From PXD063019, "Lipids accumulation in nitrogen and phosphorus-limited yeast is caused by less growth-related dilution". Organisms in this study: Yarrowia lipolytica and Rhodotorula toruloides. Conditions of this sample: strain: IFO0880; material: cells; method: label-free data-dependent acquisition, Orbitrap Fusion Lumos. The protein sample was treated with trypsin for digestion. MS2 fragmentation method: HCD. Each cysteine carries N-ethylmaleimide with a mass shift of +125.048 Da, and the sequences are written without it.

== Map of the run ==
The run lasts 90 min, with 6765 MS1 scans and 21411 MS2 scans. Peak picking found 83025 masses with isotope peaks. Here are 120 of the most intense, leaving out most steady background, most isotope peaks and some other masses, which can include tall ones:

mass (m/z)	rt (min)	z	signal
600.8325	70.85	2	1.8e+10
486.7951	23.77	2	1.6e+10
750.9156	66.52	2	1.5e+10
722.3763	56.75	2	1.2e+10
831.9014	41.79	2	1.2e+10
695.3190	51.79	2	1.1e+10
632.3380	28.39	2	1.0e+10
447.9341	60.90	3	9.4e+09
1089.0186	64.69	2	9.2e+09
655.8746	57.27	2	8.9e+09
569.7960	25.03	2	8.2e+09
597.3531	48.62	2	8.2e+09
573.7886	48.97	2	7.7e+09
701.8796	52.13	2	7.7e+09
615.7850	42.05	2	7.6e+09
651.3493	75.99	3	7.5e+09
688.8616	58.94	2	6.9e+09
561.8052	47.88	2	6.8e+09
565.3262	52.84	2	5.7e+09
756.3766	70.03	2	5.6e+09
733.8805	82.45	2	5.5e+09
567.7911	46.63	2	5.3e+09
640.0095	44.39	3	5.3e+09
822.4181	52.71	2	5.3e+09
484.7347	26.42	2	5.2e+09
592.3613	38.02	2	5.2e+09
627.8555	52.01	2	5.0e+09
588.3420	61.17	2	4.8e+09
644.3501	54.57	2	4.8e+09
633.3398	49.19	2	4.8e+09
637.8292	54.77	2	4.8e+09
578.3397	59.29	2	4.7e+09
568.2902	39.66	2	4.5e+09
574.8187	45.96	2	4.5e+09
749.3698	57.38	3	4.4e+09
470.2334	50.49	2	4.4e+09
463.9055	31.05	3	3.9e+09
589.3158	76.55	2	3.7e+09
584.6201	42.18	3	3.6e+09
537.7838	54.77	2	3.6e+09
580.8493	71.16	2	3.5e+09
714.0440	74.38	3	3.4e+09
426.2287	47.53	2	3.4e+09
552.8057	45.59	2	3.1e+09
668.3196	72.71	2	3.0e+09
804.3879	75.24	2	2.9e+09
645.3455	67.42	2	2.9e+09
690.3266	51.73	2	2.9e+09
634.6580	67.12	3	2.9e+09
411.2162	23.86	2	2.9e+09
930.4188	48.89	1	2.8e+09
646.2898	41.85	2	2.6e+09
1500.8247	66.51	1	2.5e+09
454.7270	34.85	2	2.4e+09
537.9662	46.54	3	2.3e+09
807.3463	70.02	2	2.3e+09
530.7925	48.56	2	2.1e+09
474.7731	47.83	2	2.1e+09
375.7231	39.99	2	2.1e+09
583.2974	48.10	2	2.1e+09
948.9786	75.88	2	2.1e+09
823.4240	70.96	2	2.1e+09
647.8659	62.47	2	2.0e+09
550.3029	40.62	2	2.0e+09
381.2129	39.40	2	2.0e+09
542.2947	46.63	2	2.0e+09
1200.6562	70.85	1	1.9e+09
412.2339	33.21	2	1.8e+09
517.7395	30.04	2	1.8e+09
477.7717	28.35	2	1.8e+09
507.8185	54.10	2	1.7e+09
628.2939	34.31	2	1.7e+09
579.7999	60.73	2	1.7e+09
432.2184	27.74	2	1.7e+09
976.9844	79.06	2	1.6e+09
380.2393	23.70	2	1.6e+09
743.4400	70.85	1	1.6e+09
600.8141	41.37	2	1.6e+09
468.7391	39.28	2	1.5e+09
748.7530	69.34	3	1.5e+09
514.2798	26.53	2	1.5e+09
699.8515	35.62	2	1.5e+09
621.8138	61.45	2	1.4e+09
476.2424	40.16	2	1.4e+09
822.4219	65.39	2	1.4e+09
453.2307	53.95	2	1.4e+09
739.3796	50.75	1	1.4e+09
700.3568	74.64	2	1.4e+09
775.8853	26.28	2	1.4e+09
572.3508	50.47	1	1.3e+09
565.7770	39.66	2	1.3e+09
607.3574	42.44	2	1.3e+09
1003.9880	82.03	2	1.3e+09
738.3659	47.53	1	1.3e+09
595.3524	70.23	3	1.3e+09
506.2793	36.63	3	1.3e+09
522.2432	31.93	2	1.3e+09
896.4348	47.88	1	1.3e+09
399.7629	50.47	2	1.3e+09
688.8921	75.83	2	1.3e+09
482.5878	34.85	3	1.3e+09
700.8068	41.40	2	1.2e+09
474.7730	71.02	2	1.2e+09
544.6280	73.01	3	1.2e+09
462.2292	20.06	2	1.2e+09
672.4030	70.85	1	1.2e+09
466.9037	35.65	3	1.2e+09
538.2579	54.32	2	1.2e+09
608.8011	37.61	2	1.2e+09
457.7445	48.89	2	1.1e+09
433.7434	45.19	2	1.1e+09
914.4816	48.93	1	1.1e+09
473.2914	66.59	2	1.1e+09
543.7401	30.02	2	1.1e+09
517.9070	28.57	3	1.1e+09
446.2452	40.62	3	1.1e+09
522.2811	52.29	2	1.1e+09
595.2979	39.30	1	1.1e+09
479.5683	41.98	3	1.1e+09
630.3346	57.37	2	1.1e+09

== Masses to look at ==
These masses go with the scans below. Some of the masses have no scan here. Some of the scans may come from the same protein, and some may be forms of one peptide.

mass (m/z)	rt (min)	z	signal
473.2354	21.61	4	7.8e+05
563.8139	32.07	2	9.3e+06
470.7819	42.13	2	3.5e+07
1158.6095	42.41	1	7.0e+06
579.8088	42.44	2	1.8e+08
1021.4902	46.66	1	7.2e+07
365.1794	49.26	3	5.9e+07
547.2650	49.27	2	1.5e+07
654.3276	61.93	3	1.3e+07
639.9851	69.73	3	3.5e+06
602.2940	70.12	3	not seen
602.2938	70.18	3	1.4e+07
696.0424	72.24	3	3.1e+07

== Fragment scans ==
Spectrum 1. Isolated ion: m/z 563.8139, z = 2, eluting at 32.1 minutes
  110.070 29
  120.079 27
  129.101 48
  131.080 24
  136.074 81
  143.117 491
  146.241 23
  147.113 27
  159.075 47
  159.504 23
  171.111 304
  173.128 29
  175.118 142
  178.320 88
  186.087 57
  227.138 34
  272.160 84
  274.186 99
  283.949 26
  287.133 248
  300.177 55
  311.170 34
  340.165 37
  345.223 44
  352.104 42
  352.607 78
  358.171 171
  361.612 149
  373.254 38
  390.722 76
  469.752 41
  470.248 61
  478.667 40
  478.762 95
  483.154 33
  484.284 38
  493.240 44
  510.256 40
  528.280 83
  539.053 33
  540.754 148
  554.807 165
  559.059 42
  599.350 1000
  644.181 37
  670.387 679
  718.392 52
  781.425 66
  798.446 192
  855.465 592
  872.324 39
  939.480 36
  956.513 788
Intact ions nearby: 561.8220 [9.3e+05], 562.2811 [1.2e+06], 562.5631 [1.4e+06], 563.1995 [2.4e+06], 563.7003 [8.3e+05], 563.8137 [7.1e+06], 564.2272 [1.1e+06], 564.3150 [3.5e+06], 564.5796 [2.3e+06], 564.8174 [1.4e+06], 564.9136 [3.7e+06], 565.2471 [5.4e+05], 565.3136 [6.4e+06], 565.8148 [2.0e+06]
Fragment matches: y5 = 599.350, y9 = 956.513, y6 = 670.387, y8 = 855.465, a2 = 143.117, b2 = 171.111, TGQ internal = 287.133, y7 = 798.446, TGQA internal = 358.171, precursor-18^2 = 554.807, y1 = 175.118, y2 = 274.186, y9^2 = 478.762, b3 = 272.160, b6 = 528.280, y7-18^2 = 390.722, y7-17 = 781.425, y9-17^2 = 470.248, GQ internal = 186.087, y5^2 = 300.177, TG internal = 159.075, y9-18^2 = 469.752, y4-18 = 484.284, y3 = 373.254, y9-17 = 939.480, b4-18 = 311.170, TG-28 internal = 131.080
Sequence: AVTGQAPEVVR, confident, 99%

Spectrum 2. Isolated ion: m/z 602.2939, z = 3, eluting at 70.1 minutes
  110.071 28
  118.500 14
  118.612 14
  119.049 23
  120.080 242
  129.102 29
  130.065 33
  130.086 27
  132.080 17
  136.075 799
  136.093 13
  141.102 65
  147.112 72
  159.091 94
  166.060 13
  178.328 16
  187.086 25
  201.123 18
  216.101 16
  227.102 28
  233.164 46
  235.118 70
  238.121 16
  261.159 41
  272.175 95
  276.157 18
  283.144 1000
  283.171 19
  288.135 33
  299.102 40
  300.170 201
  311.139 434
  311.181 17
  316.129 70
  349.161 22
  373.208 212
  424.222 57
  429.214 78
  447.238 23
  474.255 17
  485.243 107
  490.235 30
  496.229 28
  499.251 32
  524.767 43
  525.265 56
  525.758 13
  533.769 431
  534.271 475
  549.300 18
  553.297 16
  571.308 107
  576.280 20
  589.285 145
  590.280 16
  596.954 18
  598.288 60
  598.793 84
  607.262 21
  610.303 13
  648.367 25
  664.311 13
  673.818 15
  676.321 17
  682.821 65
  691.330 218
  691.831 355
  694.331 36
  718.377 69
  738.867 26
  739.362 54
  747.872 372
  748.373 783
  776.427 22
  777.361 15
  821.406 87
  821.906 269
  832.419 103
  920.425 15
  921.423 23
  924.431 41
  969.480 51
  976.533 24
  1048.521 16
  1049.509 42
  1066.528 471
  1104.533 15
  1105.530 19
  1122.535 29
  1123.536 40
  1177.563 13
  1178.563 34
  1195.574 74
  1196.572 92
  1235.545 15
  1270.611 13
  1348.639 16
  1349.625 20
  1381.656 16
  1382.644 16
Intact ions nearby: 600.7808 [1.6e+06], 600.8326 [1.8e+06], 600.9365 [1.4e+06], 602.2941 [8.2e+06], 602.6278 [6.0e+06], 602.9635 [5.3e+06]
Fragment matches: a2 = 283.144, immonium Y = 136.075, y9^2+i = 534.271, y9 = 1066.528, b2 = 311.139, y9^2 = 533.769, y12^2 = 747.872, y11^2+i = 691.831, immonium F = 120.080, y11^2 = 691.330, y3 = 373.208, LW internal = 300.170, y10-18^2 = 589.285, y8^2 = 485.243, y5 = 571.308, y7 = 832.419, LW-28 internal = 272.175, immonium W = 159.091, y10+i = 1196.572, y13^2 = 821.406, y10^2+i = 598.793, LWE internal = 429.214, y10 = 1195.574, y1 = 147.112, WE internal = 316.129, PH internal = 235.118, y6 = 718.377, y11-17^2 = 682.821, y10^2 = 598.288, b3 = 424.222, y9-18^2+i = 525.265, y12-17^2 = 739.362, y8 = 969.480, FL-28 internal = 233.164, y9-18^2 = 524.767, y9-17 = 1049.509, FL internal = 261.159, PHNFPT internal = 694.331, WE-28 internal = 288.135, y1-18 = 129.102, immonium H = 110.071, EP internal = 227.102, PHNF internal = 496.229, y1-17 = 130.086, y12-18^2 = 738.867, FLW internal = 447.238, PHN internal = 349.161, FLWE internal = 576.280, y2 = 276.157, y4 = 474.255, y11 = 1381.656, y5-18 = 553.297, y9-18 = 1048.521, b4 = 610.303, y10-18 = 1177.563
Sequence: YFLWEPHNFPTPEK, confident, 99%

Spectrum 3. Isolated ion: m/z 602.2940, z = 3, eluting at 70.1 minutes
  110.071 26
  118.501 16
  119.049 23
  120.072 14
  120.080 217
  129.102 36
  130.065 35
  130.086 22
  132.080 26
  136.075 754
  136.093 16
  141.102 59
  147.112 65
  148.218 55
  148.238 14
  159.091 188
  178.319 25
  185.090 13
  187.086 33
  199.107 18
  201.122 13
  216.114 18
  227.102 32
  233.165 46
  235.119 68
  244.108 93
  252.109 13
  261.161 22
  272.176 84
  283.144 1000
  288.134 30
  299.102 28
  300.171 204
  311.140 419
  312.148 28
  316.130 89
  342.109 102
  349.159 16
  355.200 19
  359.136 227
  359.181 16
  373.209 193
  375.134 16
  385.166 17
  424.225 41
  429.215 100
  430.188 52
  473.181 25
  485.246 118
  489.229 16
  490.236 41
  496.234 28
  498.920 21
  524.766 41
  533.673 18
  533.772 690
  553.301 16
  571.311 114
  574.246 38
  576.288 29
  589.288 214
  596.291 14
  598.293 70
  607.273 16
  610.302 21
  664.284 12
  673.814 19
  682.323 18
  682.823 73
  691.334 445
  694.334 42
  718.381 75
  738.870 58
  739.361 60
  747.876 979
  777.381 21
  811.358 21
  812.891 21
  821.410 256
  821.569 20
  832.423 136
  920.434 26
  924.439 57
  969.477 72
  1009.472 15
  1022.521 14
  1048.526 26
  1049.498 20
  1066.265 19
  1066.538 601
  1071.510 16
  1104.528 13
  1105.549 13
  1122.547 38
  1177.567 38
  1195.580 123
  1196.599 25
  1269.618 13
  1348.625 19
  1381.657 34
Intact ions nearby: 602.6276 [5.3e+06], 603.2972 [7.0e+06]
The same precursor as scan 2 and at about the same time. Shared peaks include scan 2's y9, y9^2, y10, y10^2, y11, y11^2, y12^2 and y13^2.
Fragment matches: a2 = 283.144, y12^2 = 747.876, immonium Y = 136.075, y9^2 = 533.772, y9 = 1066.538, y11^2 = 691.334, b2 = 311.140, y13^2 = 821.410, immonium F = 120.080, y10-18^2 = 589.288, LW internal = 300.171, y3 = 373.209, immonium W = 159.091, y7 = 832.423, y10 = 1195.580, y8^2 = 485.246, y5 = 571.311, LWE internal = 429.215, WE internal = 316.130, LW-28 internal = 272.176, y6 = 718.381, y11-17^2 = 682.823, y8 = 969.477, y10^2 = 598.293, PH internal = 235.119, y1 = 147.112, y12-17^2 = 739.361, y12-18^2 = 738.870, FL-28 internal = 233.165, PHNFPT internal = 694.334, b3 = 424.225, y9-18^2 = 524.766, y10-18 = 1177.567, y1-18 = 129.102, y11 = 1381.657, EP internal = 227.102, WE-28 internal = 288.134, FLWE internal = 576.288, PHNF internal = 496.234, y9-18 = 1048.526, immonium H = 110.071, FL internal = 261.161, y1-17 = 130.086, y13-17^2 = 812.891, y12^3 = 498.920, b4 = 610.302, y3-18 = 355.200, PT internal = 199.107, y11-18^2 = 682.323, y5-18 = 553.301, precursor-18^3 = 596.291, HN internal = 252.109
Sequence: YFLWEPHNFPTPEK, confident, 99%

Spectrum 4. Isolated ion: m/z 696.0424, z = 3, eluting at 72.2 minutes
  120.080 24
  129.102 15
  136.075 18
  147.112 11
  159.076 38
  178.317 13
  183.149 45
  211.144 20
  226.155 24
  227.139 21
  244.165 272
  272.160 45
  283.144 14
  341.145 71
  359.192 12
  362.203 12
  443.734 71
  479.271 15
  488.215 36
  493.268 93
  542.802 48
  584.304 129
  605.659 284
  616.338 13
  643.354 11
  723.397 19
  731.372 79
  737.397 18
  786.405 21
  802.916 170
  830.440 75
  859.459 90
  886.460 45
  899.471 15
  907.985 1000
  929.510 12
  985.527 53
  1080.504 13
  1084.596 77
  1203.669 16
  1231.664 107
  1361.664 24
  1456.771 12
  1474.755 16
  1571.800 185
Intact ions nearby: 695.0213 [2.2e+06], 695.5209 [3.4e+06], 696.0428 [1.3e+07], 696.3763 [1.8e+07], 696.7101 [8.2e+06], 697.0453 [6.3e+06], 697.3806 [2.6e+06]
Fragment matches: y15^2 = 907.985, y15^3 = 605.659, y2 = 244.165, y13^2 = 802.916, y5 = 584.304, y14^2 = 859.459, y6 = 731.372, y7 = 830.440, PQD internal = 341.145, b3 = 272.160, IP-28 internal = 183.149, b2 = 159.076, FPQD internal = 488.215, y2-18 = 226.155, immonium F = 120.080, y2-17 = 227.139, IP internal = 211.144, PIMRPQ internal = 723.397, immonium Y = 136.075, y12^2 = 737.397, y1-18 = 129.102, y15-17^2 = 899.471, y12-17 = 1456.771, y8 = 929.510, y3 = 359.192, y1 = 147.112, y16^3 = 643.354
Sequence: TGIPIMRPQYVVFPQDPK, confident, 99%

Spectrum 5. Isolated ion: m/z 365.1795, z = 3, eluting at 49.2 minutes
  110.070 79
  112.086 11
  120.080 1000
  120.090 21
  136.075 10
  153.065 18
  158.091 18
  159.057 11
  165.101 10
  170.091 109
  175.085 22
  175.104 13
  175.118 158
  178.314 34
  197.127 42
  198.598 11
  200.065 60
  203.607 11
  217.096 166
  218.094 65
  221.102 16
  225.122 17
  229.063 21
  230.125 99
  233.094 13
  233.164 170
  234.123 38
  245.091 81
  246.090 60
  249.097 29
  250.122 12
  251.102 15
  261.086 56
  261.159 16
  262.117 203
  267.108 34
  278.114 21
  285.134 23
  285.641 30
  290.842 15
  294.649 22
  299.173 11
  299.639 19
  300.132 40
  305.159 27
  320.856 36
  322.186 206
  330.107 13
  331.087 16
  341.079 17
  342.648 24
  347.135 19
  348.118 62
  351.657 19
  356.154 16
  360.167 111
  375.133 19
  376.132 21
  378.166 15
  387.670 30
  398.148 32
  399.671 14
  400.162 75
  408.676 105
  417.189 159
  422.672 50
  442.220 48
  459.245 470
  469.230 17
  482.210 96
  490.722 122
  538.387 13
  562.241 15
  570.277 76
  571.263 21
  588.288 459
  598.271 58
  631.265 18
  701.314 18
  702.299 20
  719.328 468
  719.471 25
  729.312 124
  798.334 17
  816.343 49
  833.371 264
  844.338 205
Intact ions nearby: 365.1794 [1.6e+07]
Fragment matches: immonium F = 120.080, y3 = 459.245, y5 = 719.328, y4 = 588.288, y6 = 833.371, y2 = 322.186, FN internal = 262.117, a2 = 233.164, y6^2 = 417.189, y1 = 175.118, y7^2 = 490.722, y5^2 = 360.167, y6-17^2 = 408.676, y3^2 = 230.125, y7-17^2 = 482.210, immonium H = 110.070, y4-18 = 570.277, NM-28 internal = 218.094, NM internal = 246.090, y6-17 = 816.343, y3-17 = 442.220, FN-28 internal = 234.123, EH internal = 267.108, MEH internal = 398.148, y4-18^2 = 285.641, EH-18 internal = 249.097, y2-17 = 305.159, HF internal = 285.134, y4^2 = 294.649, y4-17 = 571.263, y5-17 = 702.299, y5-17^2 = 351.657, NME internal = 375.133, y1-17 = 158.091, y5-18 = 701.314, b2 = 261.159, b6-17^2 = 378.166, immonium R-17 = 112.086
Sequence: LFNMEHFR, confident, 99%

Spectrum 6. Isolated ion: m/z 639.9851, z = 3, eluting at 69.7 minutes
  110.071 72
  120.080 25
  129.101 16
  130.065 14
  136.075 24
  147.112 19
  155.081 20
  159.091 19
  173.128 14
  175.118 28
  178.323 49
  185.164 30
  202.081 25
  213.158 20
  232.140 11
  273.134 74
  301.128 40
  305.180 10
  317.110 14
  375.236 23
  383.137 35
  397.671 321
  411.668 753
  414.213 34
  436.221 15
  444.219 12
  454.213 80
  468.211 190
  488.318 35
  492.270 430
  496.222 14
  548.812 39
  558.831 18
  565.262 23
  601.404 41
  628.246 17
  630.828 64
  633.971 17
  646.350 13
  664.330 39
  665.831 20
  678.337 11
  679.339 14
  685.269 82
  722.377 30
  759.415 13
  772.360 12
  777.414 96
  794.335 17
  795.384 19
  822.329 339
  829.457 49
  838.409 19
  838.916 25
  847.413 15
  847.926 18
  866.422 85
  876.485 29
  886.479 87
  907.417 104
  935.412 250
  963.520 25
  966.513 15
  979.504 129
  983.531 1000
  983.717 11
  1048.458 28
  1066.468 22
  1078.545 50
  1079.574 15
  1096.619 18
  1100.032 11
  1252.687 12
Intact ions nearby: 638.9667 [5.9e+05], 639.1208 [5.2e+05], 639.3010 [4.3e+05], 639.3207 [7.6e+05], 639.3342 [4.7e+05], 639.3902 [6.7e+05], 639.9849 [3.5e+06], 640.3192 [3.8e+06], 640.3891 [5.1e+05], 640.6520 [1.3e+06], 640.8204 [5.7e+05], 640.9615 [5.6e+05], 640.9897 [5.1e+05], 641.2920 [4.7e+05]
Fragment matches: y8 = 983.531, b6^2 = 411.668, y8^2 = 492.270, b6 = 822.329, b7 = 935.412, b7^2 = 468.211, a7 = 907.417, y7 = 886.479, b5 = 685.269, immonium H = 110.071, y6 = 829.457, y5 = 601.404, y9^2 = 548.812, y4 = 488.318, PGC internal = 383.137, y1 = 175.118, y3 = 375.236, PG internal = 155.081, y9 = 1096.619, b4 = 628.246, a6 = 794.335, y8-17 = 966.513, IPGC internal = 496.222, b12^2 = 772.360
Sequence: CRNEGHIPGCILLSR, confident, 99%

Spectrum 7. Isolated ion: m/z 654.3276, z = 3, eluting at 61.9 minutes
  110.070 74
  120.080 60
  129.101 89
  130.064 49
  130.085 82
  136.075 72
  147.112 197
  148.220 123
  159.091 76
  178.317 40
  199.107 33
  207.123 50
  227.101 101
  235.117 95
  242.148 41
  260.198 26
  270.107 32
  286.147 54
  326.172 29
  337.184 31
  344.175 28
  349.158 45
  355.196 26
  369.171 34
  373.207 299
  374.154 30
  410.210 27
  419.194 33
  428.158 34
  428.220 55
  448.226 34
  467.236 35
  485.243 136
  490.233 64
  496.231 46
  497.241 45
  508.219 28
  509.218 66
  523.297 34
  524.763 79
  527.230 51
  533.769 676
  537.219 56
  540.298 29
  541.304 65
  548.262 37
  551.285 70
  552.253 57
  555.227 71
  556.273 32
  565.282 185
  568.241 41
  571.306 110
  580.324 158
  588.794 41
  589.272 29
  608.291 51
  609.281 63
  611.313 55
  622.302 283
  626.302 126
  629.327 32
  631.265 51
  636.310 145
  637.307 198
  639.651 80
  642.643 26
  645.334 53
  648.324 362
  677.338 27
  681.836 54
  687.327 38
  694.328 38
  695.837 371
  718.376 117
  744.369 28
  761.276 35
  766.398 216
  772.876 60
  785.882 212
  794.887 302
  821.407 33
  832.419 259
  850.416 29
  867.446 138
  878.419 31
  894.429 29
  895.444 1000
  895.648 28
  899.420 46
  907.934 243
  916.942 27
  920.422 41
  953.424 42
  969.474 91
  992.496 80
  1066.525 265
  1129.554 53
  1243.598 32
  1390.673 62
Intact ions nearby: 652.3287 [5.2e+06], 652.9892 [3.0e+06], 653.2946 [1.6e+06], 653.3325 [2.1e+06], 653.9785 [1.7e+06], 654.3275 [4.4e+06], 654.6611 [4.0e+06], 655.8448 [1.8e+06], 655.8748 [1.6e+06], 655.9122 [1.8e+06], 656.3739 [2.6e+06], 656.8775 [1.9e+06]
Against scan 3, this peptide measures about 156.10 Da heavier. Shared peaks include scan 3's y5, y6, y7, y8, y8^2, y9, y9^2 and y13^2. Moved by the same mass: that scan's b2 to 467.236 (b3 here), b3 to 580.324 (b4 here), b4 to 766.398 (b5 here).
Fragment matches: b6 = 895.444, y9^2 = 533.769, b10^2 = 695.837, precursor-18^3 = 648.324, b12^2 = 794.887, y3 = 373.207, b9^2 = 622.302, y9 = 1066.525, y7 = 832.419, b14^2 = 907.934, b5 = 766.398, b12-18^2 = 785.882, y1 = 147.112, b8^2 = 565.282, b4 = 580.324, a6 = 867.446, y8^2 = 485.243, y6 = 718.376, y5 = 571.306, EP internal = 227.101, PH internal = 235.117, y8 = 969.474, y1-18 = 129.101, y1-17 = 130.085, b7 = 992.496, y9-18^2 = 524.763, immonium W = 159.091, immonium H = 110.070, immonium Y = 136.075, b10 = 1390.673, immonium F = 120.080, b8 = 1129.554, PH-28 internal = 207.123, b14-17^2 = 899.420, PHNF internal = 496.231, PHN internal = 349.158, b10-17^2 = 687.327, PHNFPT internal = 694.328, b3 = 467.236, b6^2 = 448.226, PT internal = 199.107, y13^2 = 821.407, b8-18^2 = 556.273, b9 = 1243.598, b6-17 = 878.419, y14-17^2 = 894.429, b11^2 = 744.369, y3-18 = 355.196
Sequence: RYFLWEPHNFPTPEK, confident, 99%

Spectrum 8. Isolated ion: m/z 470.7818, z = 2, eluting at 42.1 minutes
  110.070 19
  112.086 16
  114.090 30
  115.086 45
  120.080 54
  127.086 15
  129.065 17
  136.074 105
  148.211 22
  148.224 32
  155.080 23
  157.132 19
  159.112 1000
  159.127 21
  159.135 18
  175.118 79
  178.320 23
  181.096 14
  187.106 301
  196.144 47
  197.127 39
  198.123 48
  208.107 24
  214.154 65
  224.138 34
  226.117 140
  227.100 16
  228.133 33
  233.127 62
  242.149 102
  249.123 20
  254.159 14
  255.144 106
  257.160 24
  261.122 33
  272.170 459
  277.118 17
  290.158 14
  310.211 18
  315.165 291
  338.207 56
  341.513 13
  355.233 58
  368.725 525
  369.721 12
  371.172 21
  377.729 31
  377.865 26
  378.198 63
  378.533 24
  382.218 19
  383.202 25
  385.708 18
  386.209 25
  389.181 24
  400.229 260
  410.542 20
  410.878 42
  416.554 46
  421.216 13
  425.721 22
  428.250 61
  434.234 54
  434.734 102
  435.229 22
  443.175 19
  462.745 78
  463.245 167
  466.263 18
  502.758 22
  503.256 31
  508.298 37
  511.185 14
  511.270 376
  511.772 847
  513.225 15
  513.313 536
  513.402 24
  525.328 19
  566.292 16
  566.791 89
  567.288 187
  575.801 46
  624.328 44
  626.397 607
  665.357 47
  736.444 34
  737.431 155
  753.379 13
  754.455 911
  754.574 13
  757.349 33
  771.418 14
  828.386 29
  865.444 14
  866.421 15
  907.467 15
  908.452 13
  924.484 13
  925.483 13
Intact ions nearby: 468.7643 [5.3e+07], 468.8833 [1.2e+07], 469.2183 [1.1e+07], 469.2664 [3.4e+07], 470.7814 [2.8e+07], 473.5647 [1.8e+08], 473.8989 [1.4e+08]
Fragment matches: a2 = 159.112, y6 = 754.455, y5 = 626.397, y4 = 513.313, y2 = 272.170, b2 = 187.106, b3 = 315.165, y3 = 400.229, y6-17 = 737.431, QP internal = 226.117, y2-17 = 255.144, QL internal = 242.149, y1 = 175.118, QL-28 internal = 214.154, b4 = 428.250, QLL internal = 355.233, QP-28 internal = 198.123, VQ internal = 228.133, y6^2 = 377.729, y3-17 = 383.202, y4^2 = 257.160, y3-18 = 382.218, immonium R-17 = 112.086, y2-18 = 254.159
Sequence: SVQLLQPR, confident, 99%

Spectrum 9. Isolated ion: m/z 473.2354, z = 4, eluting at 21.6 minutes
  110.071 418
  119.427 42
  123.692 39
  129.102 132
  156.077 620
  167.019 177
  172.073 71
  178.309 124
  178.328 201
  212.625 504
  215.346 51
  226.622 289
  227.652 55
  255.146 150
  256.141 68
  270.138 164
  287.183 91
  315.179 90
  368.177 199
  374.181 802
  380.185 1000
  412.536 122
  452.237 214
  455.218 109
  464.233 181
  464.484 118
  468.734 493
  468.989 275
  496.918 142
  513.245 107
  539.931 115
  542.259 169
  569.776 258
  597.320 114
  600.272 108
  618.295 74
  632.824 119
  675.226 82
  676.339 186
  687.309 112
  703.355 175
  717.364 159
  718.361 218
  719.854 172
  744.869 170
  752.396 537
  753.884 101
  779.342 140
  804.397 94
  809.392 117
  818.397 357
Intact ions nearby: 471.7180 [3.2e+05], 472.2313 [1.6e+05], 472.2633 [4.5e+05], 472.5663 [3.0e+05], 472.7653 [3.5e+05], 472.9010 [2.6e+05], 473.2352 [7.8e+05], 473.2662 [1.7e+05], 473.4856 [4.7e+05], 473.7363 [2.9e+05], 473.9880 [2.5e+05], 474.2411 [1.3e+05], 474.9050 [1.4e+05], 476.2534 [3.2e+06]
Fragment matches: b11^3 = 380.185, y1 = 156.077, y7 = 752.396, precursor-18^4 = 468.734, immonium H = 110.071, b16^2 = 818.397, b4^2 = 226.622, precursor-18^4+i = 468.989, b11^2 = 569.776, b4 = 452.237, y13^2 = 676.339, b14^2 = 703.355, y14^2 = 719.854, b15-18^2 = 744.869, y5 = 542.259, b5^2 = 270.138, y2 = 255.146, b12^3 = 412.536, y12^2 = 632.824, b16-18^2 = 809.392, b9-17^2 = 455.218, b15^2 = 753.884, a3 = 287.183, b3 = 315.179, b12^2 = 618.295
Sequence: RASHSSSGRPDPLGTEVH, confident, 99%

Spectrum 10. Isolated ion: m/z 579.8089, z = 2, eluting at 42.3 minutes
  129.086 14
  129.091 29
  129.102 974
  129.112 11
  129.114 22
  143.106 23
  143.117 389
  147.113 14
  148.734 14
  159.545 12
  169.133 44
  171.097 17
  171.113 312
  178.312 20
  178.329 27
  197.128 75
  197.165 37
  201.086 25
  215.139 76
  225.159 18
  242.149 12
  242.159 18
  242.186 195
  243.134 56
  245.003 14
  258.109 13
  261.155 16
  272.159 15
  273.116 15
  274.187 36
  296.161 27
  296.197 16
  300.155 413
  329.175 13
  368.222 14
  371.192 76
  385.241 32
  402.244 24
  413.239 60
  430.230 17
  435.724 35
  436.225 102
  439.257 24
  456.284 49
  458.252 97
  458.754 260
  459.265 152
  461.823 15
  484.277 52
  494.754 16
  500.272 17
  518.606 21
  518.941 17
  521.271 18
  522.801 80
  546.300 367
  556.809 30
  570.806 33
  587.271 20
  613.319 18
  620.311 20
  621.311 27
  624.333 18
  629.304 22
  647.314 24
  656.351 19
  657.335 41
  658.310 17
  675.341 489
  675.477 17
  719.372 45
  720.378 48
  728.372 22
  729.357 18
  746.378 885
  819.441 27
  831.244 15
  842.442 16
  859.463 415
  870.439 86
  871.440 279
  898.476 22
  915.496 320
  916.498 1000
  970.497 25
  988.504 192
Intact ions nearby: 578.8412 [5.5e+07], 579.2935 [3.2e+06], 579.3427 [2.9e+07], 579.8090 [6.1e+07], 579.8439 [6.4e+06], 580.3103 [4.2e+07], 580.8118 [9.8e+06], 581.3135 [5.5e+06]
Fragment matches: y7 = 746.378, y6 = 675.341, y8 = 859.463, b3 = 300.155, a2 = 143.117, y5 = 546.300, b2 = 171.113, y9 = 988.504, y4 = 459.265, LE-28 internal = 215.139, b4 = 413.239, LE internal = 243.134, b5 = 484.277, a5 = 456.284, y6-18 = 657.335, y2 = 274.187, precursor-18^2 = 570.806, a4 = 385.241, y9-18 = 970.497, AE internal = 201.086, y3 = 402.244, immonium R = 129.114, y7-18 = 728.372, b10^2 = 521.271, b6 = 613.319, y7-17 = 729.357, y6-17 = 658.310, y9^2 = 494.754, y8-17 = 842.442, a3 = 272.159, SGQ internal = 273.116
Sequence: GLEIAESGQRV, confident, 99%

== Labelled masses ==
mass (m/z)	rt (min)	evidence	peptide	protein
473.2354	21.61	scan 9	RASHSSSGRPDPLGTEVH	Ribose-5-phosphate isomerase (A0A0K3CC83)
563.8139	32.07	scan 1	AVTGQAPEVVR	PCI domain-containing protein (A0A0K3CJN9)
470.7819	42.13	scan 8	SVQLLQPR	PCI domain-containing protein (A0A0K3CJN9)
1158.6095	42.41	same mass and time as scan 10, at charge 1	GLEIAESGQRV	Ribose-5-phosphate isomerase (A0A0K3CC83)
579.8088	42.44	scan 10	GLEIAESGQRV	Ribose-5-phosphate isomerase (A0A0K3CC83)
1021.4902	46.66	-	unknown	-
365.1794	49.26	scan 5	LFNMEHFR	Glucosidase 2 subunit beta (A0A0K3CMZ7)
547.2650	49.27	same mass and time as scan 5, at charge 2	LFNMEHFR	Glucosidase 2 subunit beta (A0A0K3CMZ7)
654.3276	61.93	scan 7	RYFLWEPHNFPTPEK	Glucosidase 2 subunit beta (A0A0K3CMZ7)
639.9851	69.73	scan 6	CRNEGHIPGCILLSR	Glucosidase 2 subunit beta (A0A0K3CMZ7)
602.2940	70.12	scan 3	YFLWEPHNFPTPEK	Glucosidase 2 subunit beta (A0A0K3CMZ7)
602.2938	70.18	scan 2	YFLWEPHNFPTPEK	Glucosidase 2 subunit beta (A0A0K3CMZ7)
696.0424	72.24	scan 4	TGIPIMRPQYVVFPQDPK	Glucosidase 2 subunit beta (A0A0K3CMZ7)

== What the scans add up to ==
- Scans 1 and 8: 2 peptides of PCI domain-containing protein (FGENESH: predicted gene_11.246, A0A0K3CJN9). These scans cover residues 511-521 and 1077-1084 of its 1445 residues.
- Scans 2, 3, 4, 5, 6 and 7: 5 peptides of Glucosidase 2 subunit beta (FGENESH: predicted gene_12.93, A0A0K3CMZ7). These scans cover residues 193-200, 466-480, 751-768 and 1033-1047 of its 1499 residues.
- Scans 9 and 10: 2 peptides of Ribose-5-phosphate isomerase (FGENESH: predicted gene_3.472, A0A0K3CC83). These scans cover residues 35-52 and 325-335 of its 335 residues.